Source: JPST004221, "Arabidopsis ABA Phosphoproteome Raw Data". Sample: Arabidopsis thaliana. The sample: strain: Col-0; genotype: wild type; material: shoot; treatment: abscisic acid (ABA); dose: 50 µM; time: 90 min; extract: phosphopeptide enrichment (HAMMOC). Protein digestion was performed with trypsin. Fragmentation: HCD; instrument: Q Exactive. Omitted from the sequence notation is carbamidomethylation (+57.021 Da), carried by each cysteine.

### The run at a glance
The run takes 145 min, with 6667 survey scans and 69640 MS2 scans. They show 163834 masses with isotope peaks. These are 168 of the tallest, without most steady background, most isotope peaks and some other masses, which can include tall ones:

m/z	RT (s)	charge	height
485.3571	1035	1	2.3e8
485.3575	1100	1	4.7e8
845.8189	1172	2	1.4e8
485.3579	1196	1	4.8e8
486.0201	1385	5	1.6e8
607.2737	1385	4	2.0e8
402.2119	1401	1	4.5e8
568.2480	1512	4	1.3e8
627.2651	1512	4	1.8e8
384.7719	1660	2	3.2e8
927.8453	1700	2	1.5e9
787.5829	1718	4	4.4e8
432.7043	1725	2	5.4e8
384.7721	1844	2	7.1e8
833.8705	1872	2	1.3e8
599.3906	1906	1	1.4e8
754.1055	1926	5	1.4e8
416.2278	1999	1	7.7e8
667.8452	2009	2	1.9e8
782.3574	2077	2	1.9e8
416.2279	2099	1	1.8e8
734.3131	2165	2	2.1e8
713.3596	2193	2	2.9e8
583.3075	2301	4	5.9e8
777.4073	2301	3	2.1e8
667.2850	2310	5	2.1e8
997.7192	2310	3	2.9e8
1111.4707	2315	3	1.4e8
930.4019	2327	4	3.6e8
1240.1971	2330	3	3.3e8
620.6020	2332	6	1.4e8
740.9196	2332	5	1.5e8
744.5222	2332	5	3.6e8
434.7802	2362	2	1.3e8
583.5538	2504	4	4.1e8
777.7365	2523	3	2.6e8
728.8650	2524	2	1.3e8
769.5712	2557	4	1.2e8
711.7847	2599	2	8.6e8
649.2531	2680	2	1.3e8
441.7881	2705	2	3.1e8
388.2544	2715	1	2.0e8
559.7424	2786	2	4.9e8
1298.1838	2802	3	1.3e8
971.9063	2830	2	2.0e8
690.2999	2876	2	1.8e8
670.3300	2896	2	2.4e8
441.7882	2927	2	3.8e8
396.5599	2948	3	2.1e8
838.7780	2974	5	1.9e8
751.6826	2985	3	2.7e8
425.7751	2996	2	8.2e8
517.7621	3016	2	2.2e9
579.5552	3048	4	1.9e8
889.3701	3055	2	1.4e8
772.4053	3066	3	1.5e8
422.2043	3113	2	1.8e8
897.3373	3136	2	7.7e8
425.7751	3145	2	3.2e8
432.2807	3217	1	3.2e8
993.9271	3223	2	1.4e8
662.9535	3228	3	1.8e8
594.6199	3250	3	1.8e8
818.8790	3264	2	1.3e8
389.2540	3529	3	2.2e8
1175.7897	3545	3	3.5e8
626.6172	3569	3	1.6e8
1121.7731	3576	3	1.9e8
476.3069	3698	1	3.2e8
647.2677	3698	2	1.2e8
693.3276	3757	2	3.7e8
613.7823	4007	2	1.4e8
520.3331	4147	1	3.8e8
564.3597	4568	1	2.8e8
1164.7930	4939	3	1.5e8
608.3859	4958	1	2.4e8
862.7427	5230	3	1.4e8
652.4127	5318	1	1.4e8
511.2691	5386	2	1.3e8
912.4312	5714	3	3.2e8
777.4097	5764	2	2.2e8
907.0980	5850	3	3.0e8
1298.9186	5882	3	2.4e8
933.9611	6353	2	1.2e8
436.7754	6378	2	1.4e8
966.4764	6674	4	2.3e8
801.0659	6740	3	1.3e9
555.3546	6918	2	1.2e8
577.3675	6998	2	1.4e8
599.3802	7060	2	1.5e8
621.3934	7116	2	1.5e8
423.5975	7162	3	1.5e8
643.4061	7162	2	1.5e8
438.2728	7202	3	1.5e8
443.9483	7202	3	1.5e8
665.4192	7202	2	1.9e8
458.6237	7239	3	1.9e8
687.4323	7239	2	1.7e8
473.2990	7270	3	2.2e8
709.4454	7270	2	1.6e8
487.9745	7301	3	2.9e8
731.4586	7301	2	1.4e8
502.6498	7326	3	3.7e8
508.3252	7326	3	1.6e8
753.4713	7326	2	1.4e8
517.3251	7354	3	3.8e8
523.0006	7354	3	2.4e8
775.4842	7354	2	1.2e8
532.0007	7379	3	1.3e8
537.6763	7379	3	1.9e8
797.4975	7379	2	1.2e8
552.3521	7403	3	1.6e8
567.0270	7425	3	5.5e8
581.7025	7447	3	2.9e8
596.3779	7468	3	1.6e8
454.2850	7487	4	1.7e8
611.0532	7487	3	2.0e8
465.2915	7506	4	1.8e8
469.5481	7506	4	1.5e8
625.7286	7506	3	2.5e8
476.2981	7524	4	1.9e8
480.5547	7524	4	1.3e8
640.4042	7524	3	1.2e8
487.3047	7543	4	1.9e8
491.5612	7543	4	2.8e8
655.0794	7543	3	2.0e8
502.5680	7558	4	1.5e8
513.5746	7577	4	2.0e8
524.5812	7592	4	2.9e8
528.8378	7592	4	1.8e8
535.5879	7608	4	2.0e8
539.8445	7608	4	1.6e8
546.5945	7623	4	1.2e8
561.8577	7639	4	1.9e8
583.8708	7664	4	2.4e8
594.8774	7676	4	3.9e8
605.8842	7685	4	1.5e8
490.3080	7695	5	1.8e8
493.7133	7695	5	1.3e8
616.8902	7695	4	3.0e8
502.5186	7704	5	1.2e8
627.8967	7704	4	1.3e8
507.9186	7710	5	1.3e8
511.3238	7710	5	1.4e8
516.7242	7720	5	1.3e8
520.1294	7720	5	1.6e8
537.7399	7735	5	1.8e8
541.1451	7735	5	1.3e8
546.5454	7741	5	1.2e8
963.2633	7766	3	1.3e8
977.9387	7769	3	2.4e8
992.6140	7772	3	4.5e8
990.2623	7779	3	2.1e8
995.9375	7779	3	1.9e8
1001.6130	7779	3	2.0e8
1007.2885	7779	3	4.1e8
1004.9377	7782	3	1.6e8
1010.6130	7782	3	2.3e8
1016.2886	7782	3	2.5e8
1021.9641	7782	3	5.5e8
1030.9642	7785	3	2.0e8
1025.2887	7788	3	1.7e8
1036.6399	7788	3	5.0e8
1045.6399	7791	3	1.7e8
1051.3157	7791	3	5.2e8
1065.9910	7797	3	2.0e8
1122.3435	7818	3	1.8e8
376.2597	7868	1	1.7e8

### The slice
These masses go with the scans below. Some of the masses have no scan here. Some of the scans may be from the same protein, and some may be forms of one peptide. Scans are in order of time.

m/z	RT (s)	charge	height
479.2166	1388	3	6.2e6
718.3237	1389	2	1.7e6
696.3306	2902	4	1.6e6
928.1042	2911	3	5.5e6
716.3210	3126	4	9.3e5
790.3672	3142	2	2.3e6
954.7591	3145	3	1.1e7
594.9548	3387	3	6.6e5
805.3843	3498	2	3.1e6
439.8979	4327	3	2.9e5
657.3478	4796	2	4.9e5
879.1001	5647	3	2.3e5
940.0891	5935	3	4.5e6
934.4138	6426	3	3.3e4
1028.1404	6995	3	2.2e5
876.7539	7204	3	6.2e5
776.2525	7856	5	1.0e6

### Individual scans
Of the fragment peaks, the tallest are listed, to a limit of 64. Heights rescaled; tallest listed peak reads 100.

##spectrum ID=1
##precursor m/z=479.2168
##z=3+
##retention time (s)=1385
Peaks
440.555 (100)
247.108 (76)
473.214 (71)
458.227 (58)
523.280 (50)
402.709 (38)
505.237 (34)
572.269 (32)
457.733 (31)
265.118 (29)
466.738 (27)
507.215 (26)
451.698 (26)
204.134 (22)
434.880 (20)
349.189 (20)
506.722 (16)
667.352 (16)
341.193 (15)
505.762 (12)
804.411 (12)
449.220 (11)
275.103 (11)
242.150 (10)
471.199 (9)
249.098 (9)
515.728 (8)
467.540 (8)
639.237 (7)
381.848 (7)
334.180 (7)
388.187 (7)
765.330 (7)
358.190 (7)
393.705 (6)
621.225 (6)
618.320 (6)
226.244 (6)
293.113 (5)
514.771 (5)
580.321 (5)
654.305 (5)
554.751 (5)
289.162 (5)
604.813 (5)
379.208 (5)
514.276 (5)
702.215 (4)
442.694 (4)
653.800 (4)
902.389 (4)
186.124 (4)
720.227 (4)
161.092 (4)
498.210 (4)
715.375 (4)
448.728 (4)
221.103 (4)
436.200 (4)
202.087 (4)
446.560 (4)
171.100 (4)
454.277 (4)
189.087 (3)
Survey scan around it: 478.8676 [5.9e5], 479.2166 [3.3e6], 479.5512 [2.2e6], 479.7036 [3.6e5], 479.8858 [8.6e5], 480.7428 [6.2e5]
Suggested sequence: EYLQHS[Phospho]GSIHGK
Assignment confidence: about even
Also possible: EYLQHSGS[Phospho]IHGK [about even]
The peaks do not settle the modification site.
Protein: ABC transporter G family member 32 (ABCG32, O81016)
Fragment matches for the first candidate: y2 +GK 204.134, y3 +H 341.193, y3++ 171.100, y4 +I 454.277, y7 +S[Phospho]GS 765.330, y8 +H 902.389, y8++ 451.698, y9++ +Q 515.728, y10++ +L 572.269, y10+++ 381.848, y11++ +Y 653.800, y11+++ 436.200, b2 +EY 293.113, y2-H2O 186.124, y6-H2O 580.321, y7-H3PO4 667.352, y7-H3PO4++ 334.180, y8-H3PO4 804.411, y8-H3PO4++ 402.709, y9-H3PO4++ 466.738, y9-H2O++ 506.722, y9-NH3++ 507.215, y10-H3PO4++ 523.280, y11-H3PO4++ 604.813, b2-H2O 275.103, b3-H2O 388.187, b8-H3PO4++ 442.694, a2 265.118, parent-H3PO4+++ 446.560, parent-H2O+++ 473.214, int. LQ 242.150, int. LQH 379.208, y11++ iso1 654.305

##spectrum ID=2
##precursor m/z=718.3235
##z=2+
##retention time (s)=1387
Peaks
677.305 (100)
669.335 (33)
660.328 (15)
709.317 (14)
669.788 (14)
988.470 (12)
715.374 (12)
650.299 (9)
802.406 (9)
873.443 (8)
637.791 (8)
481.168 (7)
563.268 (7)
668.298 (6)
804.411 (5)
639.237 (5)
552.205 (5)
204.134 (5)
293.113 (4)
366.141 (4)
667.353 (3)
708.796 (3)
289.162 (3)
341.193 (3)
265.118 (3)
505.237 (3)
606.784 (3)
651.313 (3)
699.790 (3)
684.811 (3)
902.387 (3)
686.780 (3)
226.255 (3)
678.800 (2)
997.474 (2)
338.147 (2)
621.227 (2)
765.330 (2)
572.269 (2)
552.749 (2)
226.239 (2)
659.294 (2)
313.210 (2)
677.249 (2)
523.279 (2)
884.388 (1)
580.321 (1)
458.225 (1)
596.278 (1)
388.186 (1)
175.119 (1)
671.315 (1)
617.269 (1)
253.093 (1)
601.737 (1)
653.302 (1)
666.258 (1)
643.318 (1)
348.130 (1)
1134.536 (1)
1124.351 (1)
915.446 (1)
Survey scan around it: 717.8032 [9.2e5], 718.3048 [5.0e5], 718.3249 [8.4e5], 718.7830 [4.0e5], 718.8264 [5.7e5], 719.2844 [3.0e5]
Suggested sequence: EYLQHSGS[Phospho]IHGK
Assignment confidence: more likely than not
Also possible: EYLQHS[Phospho]GSIHGK [less likely]
The peaks do not settle the modification site.
Protein: ABC transporter G family member 32 (ABCG32, O81016)
Fragment matches for the first candidate: y2 +GK 204.134, y3 +H 341.193, y7 765.330, y8 +H 902.387, y10++ +LQ 572.269, b2 +EY 293.113, b5 +LQH 671.315, y6-H3PO4 580.321, y7-H3PO4 667.353, y8-H3PO4 804.411, y10-H3PO4++ 523.279, y10-H2O++ 563.268, b3-H2O 388.186, b5-H2O 653.302, b8-H3PO4 884.388, b9-H3PO4 997.474, b10-H3PO4 1134.536, b11-H3PO4++ 596.278, a2 265.118, a5 643.318, parent-H3PO4++ 669.335, parent-H2O++ 709.317

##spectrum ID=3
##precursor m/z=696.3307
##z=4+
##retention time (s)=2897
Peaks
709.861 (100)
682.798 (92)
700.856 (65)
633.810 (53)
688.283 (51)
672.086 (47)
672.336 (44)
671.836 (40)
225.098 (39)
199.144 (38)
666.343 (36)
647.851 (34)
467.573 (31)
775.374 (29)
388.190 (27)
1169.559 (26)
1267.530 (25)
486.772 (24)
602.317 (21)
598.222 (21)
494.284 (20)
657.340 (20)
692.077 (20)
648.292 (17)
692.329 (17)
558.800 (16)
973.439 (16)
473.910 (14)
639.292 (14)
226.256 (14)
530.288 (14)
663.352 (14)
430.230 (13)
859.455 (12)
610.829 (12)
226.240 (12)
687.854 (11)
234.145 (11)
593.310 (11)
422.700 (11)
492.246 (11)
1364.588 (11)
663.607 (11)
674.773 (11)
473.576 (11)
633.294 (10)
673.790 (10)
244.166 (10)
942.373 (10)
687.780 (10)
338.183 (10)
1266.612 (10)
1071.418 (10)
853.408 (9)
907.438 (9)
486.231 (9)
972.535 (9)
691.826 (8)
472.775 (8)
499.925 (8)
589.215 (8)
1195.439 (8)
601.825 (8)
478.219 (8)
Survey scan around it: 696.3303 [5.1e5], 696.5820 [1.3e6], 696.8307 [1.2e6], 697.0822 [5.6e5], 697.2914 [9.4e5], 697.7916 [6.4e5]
Suggested sequence: SHLRPPGNISGSQSPPVES[Phospho]PGSYHSK
Assignment confidence: almost certain
Also possible: n/a
Protein: Auxilin-related protein 1 (AUXI1, Q9SU08)
Fragment matches: y2 +SK 234.145, y7 775.374, y7++ 388.190, y8 +S[Phospho] 942.373, y9 +E 1071.418, y11 +PV 1267.530, y12 +P 1364.588, y12++ 682.798, y24+++ 853.408, b2 +SH 225.098, b3 +L 338.183, b4 +R 494.284, b8 859.455, b8++ 430.230, b9 +I 972.535, b9++ 486.772, b10++ +S 530.288, b11++ +G 558.800, b12++ +S 602.317, b13++ +Q 666.343, b14++ +S 709.861, b14+++ 473.576, y8-H3PO4++ 422.700, y9-H3PO4 973.439, y11-H3PO4 1169.559, y12-H3PO4 1266.612, y12-H3PO4++ 633.810, y12-H2O++ 673.790, b12-H2O++ 593.310, b13-H2O++ 657.340, b14-H2O++ 700.856, parent-H3PO4++++ 671.836, parent-H2O++++ 691.826, parent-NH3++++ 692.077, b14+++ iso1 473.910, parent-H3PO4++++ iso1 672.086, parent-H3PO4++++ iso2 672.336, parent-NH3++++ iso1 692.329

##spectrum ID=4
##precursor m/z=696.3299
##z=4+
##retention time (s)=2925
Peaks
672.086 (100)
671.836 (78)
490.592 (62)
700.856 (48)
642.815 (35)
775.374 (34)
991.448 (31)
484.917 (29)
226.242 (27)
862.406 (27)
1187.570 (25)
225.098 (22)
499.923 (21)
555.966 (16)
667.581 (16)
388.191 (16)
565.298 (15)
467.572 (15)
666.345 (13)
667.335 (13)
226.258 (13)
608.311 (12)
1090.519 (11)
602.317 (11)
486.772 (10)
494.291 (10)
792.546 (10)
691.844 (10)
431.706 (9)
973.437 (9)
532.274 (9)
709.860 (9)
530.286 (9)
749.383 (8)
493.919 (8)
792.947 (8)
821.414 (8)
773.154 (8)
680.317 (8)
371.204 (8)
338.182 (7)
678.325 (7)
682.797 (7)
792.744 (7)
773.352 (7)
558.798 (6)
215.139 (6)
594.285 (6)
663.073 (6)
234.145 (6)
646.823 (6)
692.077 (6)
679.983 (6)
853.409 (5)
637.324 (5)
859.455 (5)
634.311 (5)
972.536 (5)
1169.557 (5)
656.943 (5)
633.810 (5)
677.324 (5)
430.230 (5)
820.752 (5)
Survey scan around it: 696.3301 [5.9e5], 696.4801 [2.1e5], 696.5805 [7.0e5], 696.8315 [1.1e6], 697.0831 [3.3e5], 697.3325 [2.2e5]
Same precursor as scan 3 and at about the same time. A modification may sit on another residue here, which would move the fragments between the two sites. Shared peaks include scan 3's b10++, b11++, b12++, b13++, y2, y7, y7++ and y24+++.
Suggested sequence: SHLRPPGNISGSQS[Phospho]PPVESPGSYHSK
Assignment confidence: almost certain
Also possible: n/a
Protein: Auxilin-related protein 1 (AUXI1, Q9SU08)
Fragment matches: y2 +SK 234.145, y3 +H 371.204, y6 +GSY 678.325, y7 +P 775.374, y7++ 388.191, y8 +S 862.406, y8++ 431.706, y9 +E 991.448, y10 +V 1090.519, y11 +P 1187.570, y11++ 594.285, y12++ +P 642.815, y24+++ 853.409, b2 +SH 225.098, b3 +L 338.182, b8 859.455, b8++ 430.230, b9 +I 972.536, b9++ 486.772, b10++ +S 530.286, b11++ +G 558.798, b12++ +S 602.317, b13++ +Q 666.345, y9-H2O 973.437, y11-H2O 1169.557, y12-H2O++ 633.810, y13-H3PO4++ 677.324, b14-H3PO4++ 700.856, b15-H3PO4++ 749.383, parent-H3PO4++++ 671.836, parent-NH3++++ 692.077, y12-H2O++ iso1 634.311, parent-H3PO4++++ iso1 672.086

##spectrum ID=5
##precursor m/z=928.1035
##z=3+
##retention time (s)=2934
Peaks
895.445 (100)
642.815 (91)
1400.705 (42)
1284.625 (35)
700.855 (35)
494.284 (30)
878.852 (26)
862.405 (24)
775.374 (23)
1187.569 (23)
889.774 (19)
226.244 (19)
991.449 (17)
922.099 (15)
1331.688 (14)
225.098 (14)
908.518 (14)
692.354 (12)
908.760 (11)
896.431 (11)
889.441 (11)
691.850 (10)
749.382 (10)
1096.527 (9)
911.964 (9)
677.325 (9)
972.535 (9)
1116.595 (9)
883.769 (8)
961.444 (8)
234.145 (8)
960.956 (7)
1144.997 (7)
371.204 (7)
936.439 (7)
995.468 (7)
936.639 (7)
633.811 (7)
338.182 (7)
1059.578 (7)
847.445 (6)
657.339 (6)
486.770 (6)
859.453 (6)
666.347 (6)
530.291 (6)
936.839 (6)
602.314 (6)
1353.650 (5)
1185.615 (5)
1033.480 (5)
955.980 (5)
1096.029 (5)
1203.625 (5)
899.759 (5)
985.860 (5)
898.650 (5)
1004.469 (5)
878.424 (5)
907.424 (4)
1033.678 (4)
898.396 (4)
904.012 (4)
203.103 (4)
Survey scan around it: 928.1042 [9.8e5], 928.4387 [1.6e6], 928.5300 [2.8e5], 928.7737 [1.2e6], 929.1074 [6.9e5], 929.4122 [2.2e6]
Same neutral mass as scan 4, at another charge and at about the same time. The peaks in common include that scan's b13++, y2, y3, y7, y8, y9, y11 and y12++.
Suggested sequence: SHLRPPGNISGSQS[Phospho]PPVESPGSYHSK
Assignment confidence: almost certain
Also possible: n/a
Protein: Auxilin-related protein 1 (AUXI1, Q9SU08)
Fragment matches: y2 +SK 234.145, y3 +H 371.204, y7 775.374, y8 +S 862.405, y9 +E 991.449, y11 +PV 1187.569, y12 +P 1284.625, y12++ 642.815, b2 +SH 225.098, b3 +L 338.182, b4 +R 494.284, b8 859.453, b9 +I 972.535, b9++ 486.770, b10 +S 1059.578, b10++ 530.291, b11 +G 1116.595, b12 +S 1203.625, b12++ 602.314, b13 +Q 1331.688, b13++ 666.347, b17++ 896.431, b18++ +E 960.956, b19++ +S 1004.469, y12-H2O++ 633.811, y13-H3PO4 1353.650, y13-H3PO4++ 677.325, y22-H3PO4++ 1096.029, b12-H2O 1185.615, b13-H2O++ 657.339, b14-H3PO4 1400.705, b14-H3PO4++ 700.855, b15-H3PO4++ 749.382, b17-H3PO4++ 847.445, b18-H3PO4++ 911.964, b19-H2O++ 995.468, parent-H3PO4+++ 895.445, parent-H2O+++ 922.099, y22-H3PO4++ iso1 1096.527

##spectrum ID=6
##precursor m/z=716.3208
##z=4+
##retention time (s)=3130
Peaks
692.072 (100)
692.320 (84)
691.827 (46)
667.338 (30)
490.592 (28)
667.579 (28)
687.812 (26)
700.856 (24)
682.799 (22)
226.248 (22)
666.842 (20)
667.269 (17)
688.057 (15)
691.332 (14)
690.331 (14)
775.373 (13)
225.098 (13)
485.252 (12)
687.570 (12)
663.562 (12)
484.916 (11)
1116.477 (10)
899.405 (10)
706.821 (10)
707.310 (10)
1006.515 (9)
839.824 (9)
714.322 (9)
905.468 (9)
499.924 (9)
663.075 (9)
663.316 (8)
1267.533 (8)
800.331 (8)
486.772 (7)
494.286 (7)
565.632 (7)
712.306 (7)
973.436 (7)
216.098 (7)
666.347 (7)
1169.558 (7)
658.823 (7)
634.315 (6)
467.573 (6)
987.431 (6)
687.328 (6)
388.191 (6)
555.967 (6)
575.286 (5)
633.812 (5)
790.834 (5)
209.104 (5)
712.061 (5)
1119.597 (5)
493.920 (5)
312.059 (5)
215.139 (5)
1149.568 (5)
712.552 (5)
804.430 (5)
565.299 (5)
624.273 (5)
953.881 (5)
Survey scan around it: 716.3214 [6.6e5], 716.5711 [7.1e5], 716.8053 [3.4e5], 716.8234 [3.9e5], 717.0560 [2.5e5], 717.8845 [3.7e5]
Compared with scan 3, the neutral mass is about 79.96 Da heavier. Shared peaks include that scan's b2, b4, b9++, b13++, y7, y7++, y11 and y12++.
Suggested sequence: SHLRPPGNISGSQS[Phospho]PPVES[Phospho]PGSYHSK
Assignment confidence: highly likely
Also possible: n/a
Protein: Auxilin-related protein 1 (AUXI1, Q9SU08)
Fragment matches: y7 775.373, y7++ 388.191, y11 1267.533, y12++ +P 682.799, b2 +SH 225.098, b4 +LR 494.286, b9++ 486.772, b13++ 666.347, y9-H3PO4 973.436, y11-H3PO4 1169.558, y12-H3PO4++ 633.812, b14-H3PO4++ 700.856, parent-H3PO4++++ 691.827, parent-NH3++++ 712.061, y12-H3PO4++ iso1 634.315, parent-H3PO4++++ iso1 692.072, parent-H3PO4++++ iso2 692.320, parent-NH3++++ iso1 712.306, parent-NH3++++ iso2 712.552

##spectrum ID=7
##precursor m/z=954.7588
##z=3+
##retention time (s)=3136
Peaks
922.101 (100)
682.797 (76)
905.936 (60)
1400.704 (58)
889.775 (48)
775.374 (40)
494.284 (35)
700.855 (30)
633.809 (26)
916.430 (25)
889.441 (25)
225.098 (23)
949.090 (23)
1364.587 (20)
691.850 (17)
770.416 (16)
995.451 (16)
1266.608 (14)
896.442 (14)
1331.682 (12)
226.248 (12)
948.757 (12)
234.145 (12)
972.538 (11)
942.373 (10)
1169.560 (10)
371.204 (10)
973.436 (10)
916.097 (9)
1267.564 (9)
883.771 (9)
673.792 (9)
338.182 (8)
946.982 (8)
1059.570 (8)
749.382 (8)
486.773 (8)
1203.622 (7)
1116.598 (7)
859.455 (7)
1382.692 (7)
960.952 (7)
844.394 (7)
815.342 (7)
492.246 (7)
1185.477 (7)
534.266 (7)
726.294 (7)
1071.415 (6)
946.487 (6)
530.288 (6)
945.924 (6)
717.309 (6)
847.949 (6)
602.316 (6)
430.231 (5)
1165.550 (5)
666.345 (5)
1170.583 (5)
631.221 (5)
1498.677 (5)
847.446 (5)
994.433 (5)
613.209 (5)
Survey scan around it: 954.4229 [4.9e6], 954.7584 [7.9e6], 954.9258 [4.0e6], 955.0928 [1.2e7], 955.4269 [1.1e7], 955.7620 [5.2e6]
Same neutral mass as scan 6, at another charge and at about the same time. Recurring here: scan 6's b2, b4, b9++, b13++, y7 and y12++.
Suggested sequence: SHLRPPGNISGSQS[Phospho]PPVES[Phospho]PGSYHSK
Assignment confidence: almost certain
Also possible: n/a
Protein: Auxilin-related protein 1 (AUXI1, Q9SU08)
Fragment matches: y2 +SK 234.145, y3 +H 371.204, y4 +Y 534.266, y7 +PGS 775.374, y8 +S[Phospho] 942.373, y9 +E 1071.415, y12 +PPV 1364.587, y12++ 682.797, b2 +SH 225.098, b3 +L 338.182, b4 +R 494.284, b8 859.455, b8++ 430.231, b9 +I 972.538, b9++ 486.773, b10 +S 1059.570, b10++ 530.288, b11 +G 1116.598, b12 +S 1203.622, b12++ 602.316, b13 +Q 1331.682, b13++ 666.345, b14 +S[Phospho] 1498.677, b18++ 960.952, y8-H3PO4 844.394, y9-H3PO4 973.436, y11-H3PO4 1169.560, y12-H3PO4 1266.608, y12-H3PO4++ 633.809, y12-H2O++ 673.792, y13-H3PO4++ 717.309, b14-H3PO4 1400.704, b14-H3PO4++ 700.855, b15-H3PO4++ 749.382, b17-H3PO4++ 847.446, parent-H3PO4+++ 922.101, parent-H2O+++ 948.757, parent-NH3+++ 949.090, b17-H3PO4++ iso1 847.949

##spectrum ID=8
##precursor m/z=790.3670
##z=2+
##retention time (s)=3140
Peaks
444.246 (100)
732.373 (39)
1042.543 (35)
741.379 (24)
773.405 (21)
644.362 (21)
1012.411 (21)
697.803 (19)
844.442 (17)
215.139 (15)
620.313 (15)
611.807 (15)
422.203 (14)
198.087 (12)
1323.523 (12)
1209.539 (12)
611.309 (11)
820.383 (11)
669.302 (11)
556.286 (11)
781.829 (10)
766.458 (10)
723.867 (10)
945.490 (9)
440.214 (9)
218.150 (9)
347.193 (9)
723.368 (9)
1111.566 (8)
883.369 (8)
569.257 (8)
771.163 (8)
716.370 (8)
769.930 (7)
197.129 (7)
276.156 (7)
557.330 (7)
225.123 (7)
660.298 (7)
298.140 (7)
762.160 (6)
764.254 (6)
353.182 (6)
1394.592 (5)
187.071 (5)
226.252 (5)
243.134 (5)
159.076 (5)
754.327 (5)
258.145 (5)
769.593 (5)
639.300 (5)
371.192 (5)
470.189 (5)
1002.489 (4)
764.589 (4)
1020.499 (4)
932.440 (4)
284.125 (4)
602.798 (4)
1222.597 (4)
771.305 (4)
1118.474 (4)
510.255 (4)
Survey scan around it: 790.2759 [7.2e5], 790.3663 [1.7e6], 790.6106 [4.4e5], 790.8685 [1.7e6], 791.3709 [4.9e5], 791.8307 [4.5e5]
Suggested sequence: ELQS[Phospho]PTAESLPAEK
Assignment confidence: almost certain
Also possible: n/a
Protein: Signal recognition particle subunit SRP68 (At5g61970, A0A654GEA1)
Fragment matches: y2 +EK 276.156, y3 +A 347.193, y4 +P 444.246, y5 +L 557.330, y6 +S 644.362, y7 +E 773.405, y8 +A 844.442, y9 +T 945.490, y10 +P 1042.543, y11 +S[Phospho] 1209.539, y12++ +Q 669.302, b2 +EL 243.134, b3 +Q 371.192, y2-H2O 258.145, y11-H3PO4 1111.566, y11-H3PO4++ 556.286, y12-H3PO4++ 620.313, y12-H2O++ 660.298, b2-H2O 225.123, b3-H2O 353.182, b4-H3PO4 440.214, b10-H2O 1118.474, a2 215.139, parent-H3PO4++ 741.379, int. PAE 298.140

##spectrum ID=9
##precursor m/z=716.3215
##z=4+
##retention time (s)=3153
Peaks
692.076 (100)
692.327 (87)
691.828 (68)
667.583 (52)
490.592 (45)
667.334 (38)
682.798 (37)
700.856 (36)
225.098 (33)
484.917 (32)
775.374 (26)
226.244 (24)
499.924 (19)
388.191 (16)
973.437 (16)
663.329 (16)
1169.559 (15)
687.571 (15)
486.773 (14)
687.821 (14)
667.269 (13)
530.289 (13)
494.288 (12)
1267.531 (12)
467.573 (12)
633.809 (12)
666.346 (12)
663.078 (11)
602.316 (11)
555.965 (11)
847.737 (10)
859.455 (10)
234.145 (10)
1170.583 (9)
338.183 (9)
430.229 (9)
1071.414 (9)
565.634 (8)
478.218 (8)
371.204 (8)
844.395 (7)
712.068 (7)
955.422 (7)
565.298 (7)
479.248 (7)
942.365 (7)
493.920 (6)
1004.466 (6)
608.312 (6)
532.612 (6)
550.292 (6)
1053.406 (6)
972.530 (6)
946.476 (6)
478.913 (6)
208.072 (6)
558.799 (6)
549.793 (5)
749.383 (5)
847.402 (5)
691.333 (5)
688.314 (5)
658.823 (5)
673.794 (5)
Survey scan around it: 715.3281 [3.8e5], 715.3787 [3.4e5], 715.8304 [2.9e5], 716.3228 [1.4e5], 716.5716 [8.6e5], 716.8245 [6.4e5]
The same neutral mass as scan 7, in a different charge state and at about the same time. Shared peaks include scan 7's b12++, b13++, y2, y3, y7, y8, y9 and y12++.
Suggested sequence: SHLRPPGNISGSQS[Phospho]PPVES[Phospho]PGSYHSK
Assignment confidence: almost certain
Also possible: n/a
Protein: Auxilin-related protein 1 (AUXI1, Q9SU08)
Fragment matches: y2 +SK 234.145, y3 +H 371.204, y7 775.374, y7++ 388.191, y8 +S[Phospho] 942.365, y9 +E 1071.414, y11 +PV 1267.531, y12++ +P 682.798, b2 +SH 225.098, b3 +L 338.183, b4 +R 494.288, b8 859.455, b8++ 430.229, b9 +I 972.530, b9++ 486.773, b10++ +S 530.289, b11++ +G 558.799, b12++ +S 602.316, b13++ +Q 666.346, y8-H3PO4 844.395, y9-H3PO4 973.437, y9-H2O 1053.406, y11-H3PO4 1169.559, y12-H3PO4++ 633.809, y12-H2O++ 673.794, b11-H2O++ 549.793, b14-H3PO4++ 700.856, b15-H3PO4++ 749.383, parent-H3PO4++++ 691.828, parent-NH3++++ 712.068, b11-H2O++ iso1 550.292, parent-H3PO4++++ iso1 692.076, parent-H3PO4++++ iso2 692.327

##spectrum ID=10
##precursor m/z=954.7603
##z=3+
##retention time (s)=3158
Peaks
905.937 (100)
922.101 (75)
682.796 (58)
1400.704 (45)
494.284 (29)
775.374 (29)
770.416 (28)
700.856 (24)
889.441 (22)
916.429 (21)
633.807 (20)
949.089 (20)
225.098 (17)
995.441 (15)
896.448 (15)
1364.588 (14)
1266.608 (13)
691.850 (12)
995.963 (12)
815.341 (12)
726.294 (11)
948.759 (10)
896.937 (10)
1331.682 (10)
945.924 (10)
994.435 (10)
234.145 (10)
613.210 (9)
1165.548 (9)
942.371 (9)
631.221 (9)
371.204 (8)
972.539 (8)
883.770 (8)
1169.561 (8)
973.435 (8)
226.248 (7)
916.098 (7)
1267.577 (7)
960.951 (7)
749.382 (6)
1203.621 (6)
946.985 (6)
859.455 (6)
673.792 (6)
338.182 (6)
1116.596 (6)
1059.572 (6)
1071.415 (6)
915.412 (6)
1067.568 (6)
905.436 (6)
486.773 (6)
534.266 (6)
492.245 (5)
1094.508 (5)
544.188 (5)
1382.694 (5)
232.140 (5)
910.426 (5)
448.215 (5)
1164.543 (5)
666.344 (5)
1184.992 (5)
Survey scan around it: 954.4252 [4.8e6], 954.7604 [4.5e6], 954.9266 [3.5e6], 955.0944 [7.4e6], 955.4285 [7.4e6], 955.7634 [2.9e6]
The same neutral mass as scan 9, at another charge and at about the same time. Recurring here: scan 9's b9++, b13++, y2, y3, y7, y8, y9 and y12++.
Suggested sequence: SHLRPPGNISGSQS[Phospho]PPVES[Phospho]PGSYHSK
Assignment confidence: almost certain
Also possible: n/a
Protein: Auxilin-related protein 1 (AUXI1, Q9SU08)
Fragment matches: y2 +SK 234.145, y3 +H 371.204, y4 +Y 534.266, y7 +PGS 775.374, y8 +S[Phospho] 942.371, y9 +E 1071.415, y12 +PPV 1364.588, y12++ 682.796, y22++ 1184.992, b2 +SH 225.098, b3 +L 338.182, b4 +R 494.284, b8 859.455, b9 +I 972.539, b9++ 486.773, b10 +S 1059.572, b11 +G 1116.596, b12 +S 1203.621, b13 +Q 1331.682, b13++ 666.344, b18++ 960.951, y9-H3PO4 973.435, y11-H3PO4 1169.561, y12-H3PO4 1266.608, y12-H3PO4++ 633.807, y12-H2O++ 673.792, b14-H3PO4 1400.704, b14-H3PO4++ 700.856, b15-H3PO4++ 749.382, parent-H3PO4+++ 922.101, parent-H2O+++ 948.759, parent-NH3+++ 949.089

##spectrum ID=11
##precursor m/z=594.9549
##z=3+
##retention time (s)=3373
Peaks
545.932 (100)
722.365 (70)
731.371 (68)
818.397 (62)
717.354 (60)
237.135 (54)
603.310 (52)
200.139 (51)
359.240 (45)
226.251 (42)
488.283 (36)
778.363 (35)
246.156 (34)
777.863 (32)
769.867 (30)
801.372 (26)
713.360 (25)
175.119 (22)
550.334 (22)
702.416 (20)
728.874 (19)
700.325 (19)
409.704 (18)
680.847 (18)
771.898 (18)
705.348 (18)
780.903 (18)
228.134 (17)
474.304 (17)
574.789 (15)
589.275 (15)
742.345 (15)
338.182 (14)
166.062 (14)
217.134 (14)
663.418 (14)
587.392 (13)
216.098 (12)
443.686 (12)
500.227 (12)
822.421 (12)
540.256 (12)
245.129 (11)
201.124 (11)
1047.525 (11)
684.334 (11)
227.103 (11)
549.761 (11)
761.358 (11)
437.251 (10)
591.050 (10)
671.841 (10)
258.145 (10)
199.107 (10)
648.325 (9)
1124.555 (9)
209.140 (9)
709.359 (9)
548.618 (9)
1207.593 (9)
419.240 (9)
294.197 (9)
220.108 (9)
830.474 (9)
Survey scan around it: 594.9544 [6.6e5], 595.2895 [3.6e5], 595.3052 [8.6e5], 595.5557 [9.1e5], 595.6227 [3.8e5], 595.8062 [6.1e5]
Suggested sequence: FPENFTGCQDLAKQK
Assignment confidence: almost certain
Also possible: n/a
Protein: Photosystem I reaction center subunit N, chloroplastic (PSAN, P49107)
Fragment matches: y4 474.304, y5 +L 587.392, y5++ 294.197, y6 +D 702.416, y7 +Q 830.474, y9 +GC 1047.525, y10++ +T 574.789, y11++ +F 648.325, y12++ +N 705.348, y13++ +E 769.867, y14++ +P 818.397, y14+++ 545.932, b2 +FP 245.129, y2-NH3 258.145, y13-NH3++ 761.358, a2 217.134, parent-NH3+++ 589.275
Further peaks fit a co-eluting peptide: VHTVLISTQHDETVTNDEIAR/4 at m/z 595.30, with y1 175.119, b2 237.135, y2 246.156, b3 338.182, y3 359.240, b4 437.251, y4 488.283, b5 550.334, y5 603.310, b6 663.418, y6 717.354

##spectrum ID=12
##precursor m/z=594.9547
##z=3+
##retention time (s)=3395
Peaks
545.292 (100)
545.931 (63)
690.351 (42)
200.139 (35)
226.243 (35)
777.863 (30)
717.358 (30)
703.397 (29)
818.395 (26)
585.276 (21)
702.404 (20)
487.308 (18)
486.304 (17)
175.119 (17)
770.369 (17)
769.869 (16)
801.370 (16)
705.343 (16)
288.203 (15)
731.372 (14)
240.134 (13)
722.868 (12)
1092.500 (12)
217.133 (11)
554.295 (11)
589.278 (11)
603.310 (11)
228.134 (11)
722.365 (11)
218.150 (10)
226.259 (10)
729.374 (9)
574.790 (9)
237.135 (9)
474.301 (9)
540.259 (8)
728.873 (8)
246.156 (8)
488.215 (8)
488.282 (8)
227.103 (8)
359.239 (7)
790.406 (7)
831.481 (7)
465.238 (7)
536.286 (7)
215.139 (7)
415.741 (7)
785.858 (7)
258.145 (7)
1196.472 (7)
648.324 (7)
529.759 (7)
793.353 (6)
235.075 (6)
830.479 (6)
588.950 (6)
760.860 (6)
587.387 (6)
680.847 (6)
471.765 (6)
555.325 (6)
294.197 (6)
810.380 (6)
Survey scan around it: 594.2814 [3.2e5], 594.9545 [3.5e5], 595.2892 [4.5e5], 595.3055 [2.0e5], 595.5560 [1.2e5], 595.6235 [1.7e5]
The same precursor as scan 11 and at about the same time. The peaks in common include that scan's y5++, y7, y10++, y11++, y12++, y13++, y14++ and y14+++.
Suggested sequence: FPENFTGCQDLAKQK
Assignment confidence: almost certain
Also possible: n/a
Protein: Photosystem I reaction center subunit N, chloroplastic (PSAN, P49107)
Fragment matches: y4 474.301, y5 +L 587.387, y5++ 294.197, y7 +QD 830.479, y7++ 415.741, y10++ +TGC 574.790, y11++ +F 648.324, y12++ +N 705.343, y13++ +E 769.869, y14++ +P 818.395, y14+++ 545.931, b4 488.215, b7 +FTG 793.353, b10 +CQD 1196.472, y2-NH3 258.145, y13-H2O++ 760.860, a2 217.133, parent-H2O+++ 588.950, parent-NH3+++ 589.278, y13++ iso1 770.369
Further peaks fit a co-eluting peptide: VHTVLISTQHDETVTNDEIAR/4 at m/z 595.30, with y1 175.119, b2 237.135, y2 246.156, y3 359.239, y4 488.282, y5 603.310, y6 717.358

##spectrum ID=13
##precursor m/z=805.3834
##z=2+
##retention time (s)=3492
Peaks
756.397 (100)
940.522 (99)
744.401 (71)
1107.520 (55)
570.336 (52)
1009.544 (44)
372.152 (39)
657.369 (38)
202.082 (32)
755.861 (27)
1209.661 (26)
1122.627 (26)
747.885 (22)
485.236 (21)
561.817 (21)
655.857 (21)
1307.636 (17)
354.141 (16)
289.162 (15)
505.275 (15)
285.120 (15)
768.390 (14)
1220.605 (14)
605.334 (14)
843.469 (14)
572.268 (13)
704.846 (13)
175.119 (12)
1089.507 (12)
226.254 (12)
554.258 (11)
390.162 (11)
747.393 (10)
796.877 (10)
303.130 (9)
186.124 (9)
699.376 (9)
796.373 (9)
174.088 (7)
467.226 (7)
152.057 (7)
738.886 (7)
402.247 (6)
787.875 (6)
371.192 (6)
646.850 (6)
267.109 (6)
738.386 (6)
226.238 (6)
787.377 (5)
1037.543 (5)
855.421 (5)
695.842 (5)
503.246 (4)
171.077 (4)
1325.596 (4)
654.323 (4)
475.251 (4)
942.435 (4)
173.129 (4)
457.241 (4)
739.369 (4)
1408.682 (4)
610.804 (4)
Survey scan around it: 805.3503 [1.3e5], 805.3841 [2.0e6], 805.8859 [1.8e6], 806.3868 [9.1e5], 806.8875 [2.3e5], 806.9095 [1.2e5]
Suggested sequence: NSTSIS[Phospho]PVSSPALNR
Assignment confidence: almost certain
Also possible: n/a
Protein: Protein TIFY 3B (TIFY3B, Q9C5K8)
Fragment matches: y1 +R 175.119, y2 +N 289.162, y3 +L 402.247, y5 +PA 570.336, y6 +S 657.369, y7 +S 744.401, y8 +V 843.469, y9 +P 940.522, y10 +S[Phospho] 1107.520, y10++ 554.258, y11 +I 1220.605, y11++ 610.804, y12 +S 1307.636, y12++ 654.323, y13 +T 1408.682, y13++ 704.846, b2 +NS 202.082, b3 +T 303.130, b4 +S 390.162, b5 +I 503.246, y10-H3PO4 1009.544, y10-H2O 1089.507, y10-H3PO4++ 505.275, y11-H3PO4 1122.627, y11-H3PO4++ 561.817, y12-H3PO4 1209.661, y12-H3PO4++ 605.334, y13-H3PO4++ 655.857, y13-H2O++ 695.842, y14-H3PO4++ 699.376, b3-H2O 285.120, b4-H2O 372.152, b5-H2O 485.236, b6-H3PO4 572.268, b8-H3PO4 768.390, b9-H3PO4 855.421, a2 174.088, a5 475.251, parent-H3PO4++ 756.397, parent-H2O++ 796.373, parent-NH3++ 796.877, int. PVSS 371.192

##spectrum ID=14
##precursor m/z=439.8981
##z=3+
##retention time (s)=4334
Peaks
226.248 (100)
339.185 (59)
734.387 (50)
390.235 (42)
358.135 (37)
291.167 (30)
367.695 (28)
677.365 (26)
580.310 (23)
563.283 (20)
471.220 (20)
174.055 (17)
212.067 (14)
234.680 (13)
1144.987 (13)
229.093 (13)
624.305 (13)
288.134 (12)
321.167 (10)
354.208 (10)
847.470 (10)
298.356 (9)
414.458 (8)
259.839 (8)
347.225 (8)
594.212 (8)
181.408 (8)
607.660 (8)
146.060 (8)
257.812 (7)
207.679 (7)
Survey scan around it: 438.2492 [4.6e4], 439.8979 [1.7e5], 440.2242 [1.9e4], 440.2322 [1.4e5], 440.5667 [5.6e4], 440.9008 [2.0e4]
Suggested sequence: NNELLGPW[Trp->Kynurenin]VGSK
Assignment confidence: highly likely
Also possible: n/a
Protein: soluble epoxide hydrolase (AT9943_LOCUS7772, A0A7G2EFD3)
Fragment matches: y3 +GSK 291.167, y4 +V 390.235, y5 +W[Trp->Kynurenin] 580.310, y6 +P 677.365, y6++ 339.185, y7 +G 734.387, y7++ 367.695, y8 +L 847.470, b2 +NN 229.093, b3 +E 358.135, b4 +L 471.220, y5-NH3 563.283, b2-NH3 212.067, b6-NH3 624.305, int. PW[Trp->Kynurenin] 288.134

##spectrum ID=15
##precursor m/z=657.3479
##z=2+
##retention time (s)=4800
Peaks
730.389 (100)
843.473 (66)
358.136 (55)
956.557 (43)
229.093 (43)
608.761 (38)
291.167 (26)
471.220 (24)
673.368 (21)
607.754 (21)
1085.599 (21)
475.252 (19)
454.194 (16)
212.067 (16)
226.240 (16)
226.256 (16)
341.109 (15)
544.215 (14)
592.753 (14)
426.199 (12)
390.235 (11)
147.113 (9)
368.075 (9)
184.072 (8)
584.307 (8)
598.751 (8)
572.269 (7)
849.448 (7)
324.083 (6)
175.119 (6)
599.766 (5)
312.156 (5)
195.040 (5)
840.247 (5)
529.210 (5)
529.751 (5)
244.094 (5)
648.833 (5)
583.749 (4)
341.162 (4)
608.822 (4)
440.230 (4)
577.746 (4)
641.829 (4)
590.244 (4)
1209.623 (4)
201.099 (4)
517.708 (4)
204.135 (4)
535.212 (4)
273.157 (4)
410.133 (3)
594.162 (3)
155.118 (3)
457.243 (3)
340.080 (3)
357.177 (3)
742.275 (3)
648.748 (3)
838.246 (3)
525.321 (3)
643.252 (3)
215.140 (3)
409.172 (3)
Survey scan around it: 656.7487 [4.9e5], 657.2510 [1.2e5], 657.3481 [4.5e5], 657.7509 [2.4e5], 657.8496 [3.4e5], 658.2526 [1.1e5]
Relative to scan 14, the neutral mass is about 3.99 Da lighter. The peaks in common include scan 14's b2, b3, b4, y3 and y4. Moved by the same mass: that scan's y6 to 673.368, y7 to 730.389, y8 to 843.473.
Suggested sequence: NNELLGPWVGSK
Assignment confidence: almost certain
Also possible: n/a
Protein: soluble epoxide hydrolase (AT9943_LOCUS7772, A0A7G2EFD3)
Fragment matches: y1 +K 147.113, y3 +GS 291.167, y4 +V 390.235, y6 +PW 673.368, y7 +G 730.389, y8 +L 843.473, y9 +L 956.557, y10 +E 1085.599, b2 +NN 229.093, b3 +E 358.136, b4 +L 471.220, b5 +L 584.307, y3-H2O 273.157, b2-NH3 212.067, b3-NH3 341.109, b4-NH3 454.194, a2 201.099, parent-NH3++ 648.833, int. NE 244.094, int. GPW 341.162, int. NEL 357.177, int. GPWV 440.230

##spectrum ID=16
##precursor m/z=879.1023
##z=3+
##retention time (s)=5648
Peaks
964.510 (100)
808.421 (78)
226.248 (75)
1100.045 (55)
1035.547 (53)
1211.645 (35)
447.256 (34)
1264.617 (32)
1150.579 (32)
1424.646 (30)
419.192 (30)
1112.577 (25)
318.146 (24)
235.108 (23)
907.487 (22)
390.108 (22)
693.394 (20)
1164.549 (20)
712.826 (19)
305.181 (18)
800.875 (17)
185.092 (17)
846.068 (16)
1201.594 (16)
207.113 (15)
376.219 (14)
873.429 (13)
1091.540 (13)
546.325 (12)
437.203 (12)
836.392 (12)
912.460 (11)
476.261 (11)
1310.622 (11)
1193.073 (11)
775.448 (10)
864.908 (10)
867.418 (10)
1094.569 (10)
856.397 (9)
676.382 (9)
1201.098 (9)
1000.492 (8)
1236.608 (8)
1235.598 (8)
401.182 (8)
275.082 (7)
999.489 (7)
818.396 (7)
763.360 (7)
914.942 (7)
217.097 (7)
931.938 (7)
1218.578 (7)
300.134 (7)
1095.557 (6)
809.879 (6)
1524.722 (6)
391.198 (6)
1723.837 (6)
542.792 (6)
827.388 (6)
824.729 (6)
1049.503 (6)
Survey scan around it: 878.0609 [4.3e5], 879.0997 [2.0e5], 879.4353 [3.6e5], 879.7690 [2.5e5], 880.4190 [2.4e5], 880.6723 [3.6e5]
Suggested sequence: FSTTPAGHISIVCNDAGVDFVAASAK
Assignment confidence: almost certain
Also possible: n/a
Protein: AT5g01210/F7J8_190 (At5g01210, Q9LFB5)
Fragment matches: y3 +SAK 305.181, y4 +A 376.219, y5 +A 447.256, y6 +V 546.325, y7 +F 693.394, y8 +D 808.421, y9 +V 907.487, y10 +G 964.510, y11 +A 1035.547, y12 +D 1150.579, y13 +N 1264.617, y14 +C 1424.646, y14++ 712.826, y17 +SIV 1723.837, y22++ 1100.045, y24++ +TT 1201.098, b2 +FS 235.108, b4 +TT 437.203, b9 912.460, b10 +S 999.489, b11 +I 1112.577, b12 +V 1211.645, b15++ +CND 800.875, b16++ +A 836.392, b17++ +G 864.908, y22-NH3++ 1091.540, y25-H2O++ 1235.598, b2-H2O 217.097, b3-H2O 318.146, b4-H2O 419.192, b11-H2O 1094.569, b16-H2O++ 827.388, b17-NH3++ 856.397, a2 207.113, parent-NH3+++ 873.429, int. CN 275.082, int. CND 390.108, int. PAGHI 476.261, b10 iso1 1000.492, y24++ iso1 1201.594

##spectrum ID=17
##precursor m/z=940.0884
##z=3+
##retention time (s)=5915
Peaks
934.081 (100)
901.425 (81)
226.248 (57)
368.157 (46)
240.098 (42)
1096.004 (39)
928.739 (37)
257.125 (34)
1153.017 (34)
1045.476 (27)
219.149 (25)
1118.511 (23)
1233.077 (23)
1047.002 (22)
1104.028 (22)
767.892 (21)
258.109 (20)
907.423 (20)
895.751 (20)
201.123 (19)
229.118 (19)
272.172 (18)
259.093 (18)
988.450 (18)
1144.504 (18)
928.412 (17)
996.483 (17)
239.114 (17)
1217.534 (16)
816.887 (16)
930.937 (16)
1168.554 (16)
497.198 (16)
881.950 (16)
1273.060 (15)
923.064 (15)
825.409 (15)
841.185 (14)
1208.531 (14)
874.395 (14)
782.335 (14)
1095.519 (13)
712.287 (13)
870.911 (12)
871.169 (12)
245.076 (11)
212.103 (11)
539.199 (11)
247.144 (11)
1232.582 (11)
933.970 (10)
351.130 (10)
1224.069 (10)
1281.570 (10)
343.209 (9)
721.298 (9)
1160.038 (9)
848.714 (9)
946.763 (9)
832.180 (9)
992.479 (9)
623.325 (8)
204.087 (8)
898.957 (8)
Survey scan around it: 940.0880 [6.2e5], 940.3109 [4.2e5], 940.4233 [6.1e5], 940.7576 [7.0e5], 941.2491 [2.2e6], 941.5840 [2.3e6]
Suggested sequence: QQQENTNDLDSFFSSISRPNS[Phospho]APR
Assignment confidence: highly likely
Also possible: n/a
Protein: Auxilin-related protein 1 (AUXI1, Q9SU08)
Fragment matches: y2 +PR 272.172, y3 +A 343.209, y6 +PNS[Phospho] 721.298, y14++ 816.887, y15++ +D 874.395, y16++ +L 930.937, y17++ +D 988.450, y18++ +N 1045.476, y19++ +T 1096.004, y20++ +N 1153.017, y21++ +E 1217.534, y22++ +Q 1281.570, b2 +QQ 257.125, y6-H3PO4 623.325, y14-H3PO4++ 767.892, y15-H3PO4++ 825.409, y16-H3PO4++ 881.950, y18-H3PO4++ 996.483, y19-H3PO4++ 1047.002, y20-H3PO4++ 1104.028, y20-NH3++ 1144.504, y21-H3PO4++ 1168.554, y21-H2O++ 1208.531, y22-H3PO4++ 1232.582, y22-NH3++ 1273.060, b2-H2O 239.114, b2-NH3 240.098, b3-NH3 368.157, b4-NH3 497.198, b6-NH3 712.287, parent-H3PO4+++ 907.423, parent-H2O+++ 934.081, int. SI 201.123, int. PN 212.103, int. DL 229.118, int. QE 258.109, y22-H3PO4++ iso1 1233.077

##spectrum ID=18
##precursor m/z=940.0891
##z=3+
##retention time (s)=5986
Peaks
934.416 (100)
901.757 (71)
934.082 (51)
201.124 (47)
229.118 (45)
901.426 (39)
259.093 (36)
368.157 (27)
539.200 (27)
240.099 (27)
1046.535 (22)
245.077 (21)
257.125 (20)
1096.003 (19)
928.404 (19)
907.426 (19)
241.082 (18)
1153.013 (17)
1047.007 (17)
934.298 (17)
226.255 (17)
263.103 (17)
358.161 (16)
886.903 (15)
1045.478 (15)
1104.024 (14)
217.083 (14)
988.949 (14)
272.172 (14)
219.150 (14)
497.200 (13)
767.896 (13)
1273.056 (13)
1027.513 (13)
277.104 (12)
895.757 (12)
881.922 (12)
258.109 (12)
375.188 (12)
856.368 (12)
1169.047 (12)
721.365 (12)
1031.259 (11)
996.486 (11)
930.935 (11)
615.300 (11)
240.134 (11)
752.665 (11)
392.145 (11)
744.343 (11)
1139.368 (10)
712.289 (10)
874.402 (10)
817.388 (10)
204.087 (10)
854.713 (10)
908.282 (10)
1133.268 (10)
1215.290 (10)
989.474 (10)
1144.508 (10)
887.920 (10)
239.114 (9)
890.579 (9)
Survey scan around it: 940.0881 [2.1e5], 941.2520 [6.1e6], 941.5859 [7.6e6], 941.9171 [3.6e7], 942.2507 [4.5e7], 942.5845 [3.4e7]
Suggested sequence: QQQENTNDLDSFFSSISRPNS[Phospho]APR
Assignment confidence: less likely
Also possible: QQQENTNDLDSFFSSIS[Phospho]RPNSAPR [less likely]; QQQENTNDLDSFFS[Phospho]SISRPNSAPR [less likely]; QQQENTNDLDSFFSS[Phospho]ISRPNSAPR [less likely]
The peaks do not settle the modification site.
Protein: Auxilin-related protein 1 (AUXI1, Q9SU08), if the peptide is right
Fragment matches for the first candidate: y2 +PR 272.172, y15++ 874.402, y16++ +L 930.935, y18++ +ND 1045.478, y19++ +T 1096.003, y20++ +N 1153.013, y22+++ +QE 854.713, b2 +QQ 257.125, y14-H3PO4++ 767.896, y18-H3PO4++ 996.486, y19-H3PO4++ 1047.007, y20-H3PO4++ 1104.024, y20-NH3++ 1144.508, y22-NH3++ 1273.056, b2-H2O 239.114, b2-NH3 240.099, b3-NH3 368.157, b4-NH3 497.200, b6-NH3 712.289, parent-H3PO4+++ 907.426, parent-H2O+++ 934.082, parent-NH3+++ 934.416, int. SSIS 375.188

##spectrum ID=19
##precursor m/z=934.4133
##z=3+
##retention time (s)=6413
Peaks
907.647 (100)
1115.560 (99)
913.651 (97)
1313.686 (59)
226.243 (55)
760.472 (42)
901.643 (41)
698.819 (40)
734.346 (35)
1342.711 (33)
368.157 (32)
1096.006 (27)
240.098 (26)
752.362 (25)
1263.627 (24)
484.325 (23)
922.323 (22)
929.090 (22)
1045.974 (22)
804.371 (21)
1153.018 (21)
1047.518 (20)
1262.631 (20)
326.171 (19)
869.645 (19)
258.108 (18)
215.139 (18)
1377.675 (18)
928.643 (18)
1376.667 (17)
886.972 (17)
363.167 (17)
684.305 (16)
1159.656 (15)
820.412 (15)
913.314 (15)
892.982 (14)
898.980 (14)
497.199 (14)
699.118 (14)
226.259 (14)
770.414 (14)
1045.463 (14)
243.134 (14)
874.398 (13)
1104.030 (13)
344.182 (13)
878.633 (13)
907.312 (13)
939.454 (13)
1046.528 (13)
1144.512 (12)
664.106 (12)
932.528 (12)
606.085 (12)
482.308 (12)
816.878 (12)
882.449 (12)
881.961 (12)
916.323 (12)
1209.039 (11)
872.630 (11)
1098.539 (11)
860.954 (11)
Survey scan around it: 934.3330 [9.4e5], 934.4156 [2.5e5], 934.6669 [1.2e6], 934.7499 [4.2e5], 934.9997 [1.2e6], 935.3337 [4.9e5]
Suggested sequence: [Gln->pyro-Glu]-QQQENTNDLDSFFSSISRPNS[Phospho]APR
Assignment confidence: less likely
Also possible: [Gln->pyro-Glu]-QQQENTNDLDSFFS[Phospho]SISRPNSAPR [less likely]; [Gln->pyro-Glu]-QQQENTNDLDSFFSS[Phospho]ISRPNSAPR [less likely]; [Gln->pyro-Glu]-QQQENTNDLDSFFSSIS[Phospho]RPNSAPR [less likely]
The peaks do not settle the modification site.
Protein: Auxilin-related protein 1 (AUXI1, Q9SU08), if the peptide is right
Fragment matches for the first candidate: y14++ 816.878, y15++ +D 874.398, y18++ +NDL 1045.463, y19++ +T 1096.006, y20++ +N 1153.018, b2 +[Gln->pyro-Glu]-QQ 240.098, b3 +Q 368.157, b4 +E 497.199, y17-H3PO4++ 939.454, y20-H3PO4++ 1104.030, y20-NH3++ 1144.512, y21-NH3++ 1209.039, y18++ iso1 1045.974
Further peaks fit a co-eluting peptide: EITFNFPTIDKLDGQE/2 at m/z 933.96, with b2 243.134, b3 344.182, b6 752.362, y7 804.371, y10 1115.560, y11 1262.631, y12 1376.667

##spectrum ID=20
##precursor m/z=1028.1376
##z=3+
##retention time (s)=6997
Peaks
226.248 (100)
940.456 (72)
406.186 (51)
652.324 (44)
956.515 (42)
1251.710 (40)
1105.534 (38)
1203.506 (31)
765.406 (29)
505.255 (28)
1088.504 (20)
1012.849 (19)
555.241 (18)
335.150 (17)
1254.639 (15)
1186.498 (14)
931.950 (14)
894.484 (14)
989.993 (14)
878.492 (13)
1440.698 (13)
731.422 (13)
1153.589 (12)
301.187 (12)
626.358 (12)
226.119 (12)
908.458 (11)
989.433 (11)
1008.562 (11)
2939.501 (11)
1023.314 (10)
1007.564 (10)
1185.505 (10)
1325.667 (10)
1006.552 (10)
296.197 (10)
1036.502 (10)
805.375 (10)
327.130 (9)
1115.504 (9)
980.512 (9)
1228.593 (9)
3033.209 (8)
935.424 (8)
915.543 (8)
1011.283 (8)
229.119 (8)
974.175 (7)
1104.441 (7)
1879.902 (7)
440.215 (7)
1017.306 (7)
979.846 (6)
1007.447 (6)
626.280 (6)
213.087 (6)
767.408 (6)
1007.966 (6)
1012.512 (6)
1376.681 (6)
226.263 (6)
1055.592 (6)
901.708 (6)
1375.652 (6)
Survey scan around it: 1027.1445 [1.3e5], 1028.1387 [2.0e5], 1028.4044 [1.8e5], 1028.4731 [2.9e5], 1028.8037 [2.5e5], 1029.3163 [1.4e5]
Suggested sequence: S[Phospho]PDGSNGPQLAVPDNLDATM[Oxidation]QLLFVACR
Assignment confidence: highly likely
Also possible: SPDGS[Phospho]NGPQLAVPDNLDATM[Oxidation]QLLFVACR [less likely]
The peaks do not settle the modification site.
Protein: Uncharacterized protein At2g31800 (At2g31800, Q9SKC0)
Fragment matches for the first candidate: y2 +CR 335.150, y3 +A 406.186, y4 +V 505.255, y5 +F 652.324, y6 +L 765.406, y7 +L 878.492, y8 +Q 1006.552, y9 +M[Oxidation] 1153.589, y10 +T 1254.639, y11 +A 1325.667, y12 +D 1440.698, y16 1879.902, y16++ 940.456, y17++ +V 989.993, b11 1104.441, b12 +V 1203.506, y16-CH4SO++ 908.458, y16-NH3++ 931.950, b10-H3PO4 935.424, b12-H3PO4 1105.534, b12-H2O 1185.505, int. PD 213.087, int. PQ 226.119, int. LD 229.119, int. PDN 327.130, int. PDNL 440.215, int. PDNLD 555.241, int. PDNLDA 626.280, y8 iso1 1007.564, y8 iso2 1008.562, b12-H2O iso1 1186.498

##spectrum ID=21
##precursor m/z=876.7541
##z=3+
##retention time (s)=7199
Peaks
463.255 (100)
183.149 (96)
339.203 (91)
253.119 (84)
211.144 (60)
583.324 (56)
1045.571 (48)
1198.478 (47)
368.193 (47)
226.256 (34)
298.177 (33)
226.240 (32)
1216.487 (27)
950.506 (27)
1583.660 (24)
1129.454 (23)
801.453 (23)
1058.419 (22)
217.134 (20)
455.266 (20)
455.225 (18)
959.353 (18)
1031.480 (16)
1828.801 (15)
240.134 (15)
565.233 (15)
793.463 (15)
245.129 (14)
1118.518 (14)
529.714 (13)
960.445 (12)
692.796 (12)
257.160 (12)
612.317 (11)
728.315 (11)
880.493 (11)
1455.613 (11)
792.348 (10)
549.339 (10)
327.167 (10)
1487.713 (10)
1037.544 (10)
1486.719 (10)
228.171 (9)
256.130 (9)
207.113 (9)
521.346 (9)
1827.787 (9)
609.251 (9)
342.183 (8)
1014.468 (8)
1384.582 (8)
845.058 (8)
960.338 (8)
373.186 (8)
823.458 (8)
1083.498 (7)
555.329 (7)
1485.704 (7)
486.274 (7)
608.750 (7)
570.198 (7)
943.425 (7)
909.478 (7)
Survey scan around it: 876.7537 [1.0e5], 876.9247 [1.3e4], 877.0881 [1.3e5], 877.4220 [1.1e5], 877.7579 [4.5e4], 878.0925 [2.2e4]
Suggested sequence: APSFS[Phospho]STSNVASPAAQPFPIQPISF
Assignment confidence: more likely than not
Also possible: APSFSS[Phospho]TSNVASPAAQPFPIQPISF [less likely]; APSFSSTS[Phospho]NVASPAAQPFPIQPISF [less likely]; APS[Phospho]FSSTSNVASPAAQPFPIQPISF [less likely]
The peaks do not settle the modification site.
Protein: Protein TIFY 3B (TIFY3B, Q9C5K8)
Fragment matches for the first candidate: y2 +SF 253.119, y4 +PI 463.255, y7 +PIQ 801.453, y9 +PF 1045.571, b3 +APS 256.130, b5 +FS[Phospho] 570.198, b9 959.353, b10 +V 1058.419, b11 +A 1129.454, b12 +S 1216.487, b14 +PA 1384.582, b15 +A 1455.613, b16 +Q 1583.660, b18 +PF 1827.787, b10-H3PO4 960.445, b11-H3PO4 1031.480, b12-H3PO4 1118.518, b12-H2O 1198.478, b16-H3PO4 1485.704, int. PAA 240.134, int. PIS 298.177, int. ASPA 327.167, int. PIQ 339.203, int. PFP 342.183, int. PAAQ 368.193, int. QPF 373.186, int. PFPI 455.266, int. FPIQ 486.274, int. PIQPI 549.339, int. PFPIQ 583.324, int. PAAQPF 612.317, b16-H3PO4 iso1 1486.719, b16-H3PO4 iso2 1487.713, b18 iso1 1828.801

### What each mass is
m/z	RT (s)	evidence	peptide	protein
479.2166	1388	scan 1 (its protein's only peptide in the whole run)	EYLQHS[Phospho]GSIHGK (site uncertain)	ABCG32 (rests on one peptide)
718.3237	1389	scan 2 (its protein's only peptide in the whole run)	EYLQHSGS[Phospho]IHGK (site uncertain)	ABCG32 (rests on one peptide)
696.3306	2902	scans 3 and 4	SHLRPPGNISGSQS[Phospho]PPVESPGSYHSK	AUXI1
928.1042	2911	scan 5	SHLRPPGNISGSQS[Phospho]PPVESPGSYHSK	AUXI1
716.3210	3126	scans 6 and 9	SHLRPPGNISGSQS[Phospho]PPVES[Phospho]PGSYHSK	AUXI1
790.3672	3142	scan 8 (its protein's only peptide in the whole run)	ELQS[Phospho]PTAESLPAEK	Signal recognition particle subunit SRP68 (A0A654GEA1) (rests on one peptide)
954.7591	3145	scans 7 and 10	SHLRPPGNISGSQS[Phospho]PPVES[Phospho]PGSYHSK	AUXI1
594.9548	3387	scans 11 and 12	FPENFTGCQDLAKQK	PSAN
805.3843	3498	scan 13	NSTSIS[Phospho]PVSSPALNR	TIFY3B
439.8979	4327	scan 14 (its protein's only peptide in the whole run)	NNELLGPW[Trp->Kynurenin]VGSK	soluble epoxide hydrolase (A0A7G2EFD3) (rests on one peptide)
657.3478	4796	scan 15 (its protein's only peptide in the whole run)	NNELLGPWVGSK	soluble epoxide hydrolase (A0A7G2EFD3) (rests on one peptide)
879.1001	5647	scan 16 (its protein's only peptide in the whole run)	FSTTPAGHISIVCNDAGVDFVAASAK	AT5g01210/F7J8_190 (Q9LFB5) (rests on one peptide)
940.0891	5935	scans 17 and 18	QQQENTNDLDSFFSSISRPNS[Phospho]APR	AUXI1
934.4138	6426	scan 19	[Gln->pyro-Glu]-QQQENTNDLDSFFSSISRPNS[Phospho]APR (only a guess)	AUXI1, if the peptide is right
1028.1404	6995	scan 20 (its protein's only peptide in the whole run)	S[Phospho]PDGSNGPQLAVPDNLDATM[Oxidation]QLLFVACR (site uncertain)	Uncharacterized protein At2g31800 (Q9SKC0) (rests on one peptide)
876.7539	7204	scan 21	APSFS[Phospho]STSNVASPAAQPFPIQPISF (site uncertain)	TIFY3B
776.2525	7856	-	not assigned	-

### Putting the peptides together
- Scans 3, 4, 5, 6, 7, 9, 10 and 17: 2 peptides of Auxilin-related protein 1 (AUXI1, Q9SU08). These scans cover residues 299-324 and 670-693 of its 904 residues. Scans 18 and 19 may belong here too.
- Scans 13 and 21: 2 peptides of Protein TIFY 3B (TIFY3B, Q9C5K8). These scans cover residues 92-131 of its 187 residues.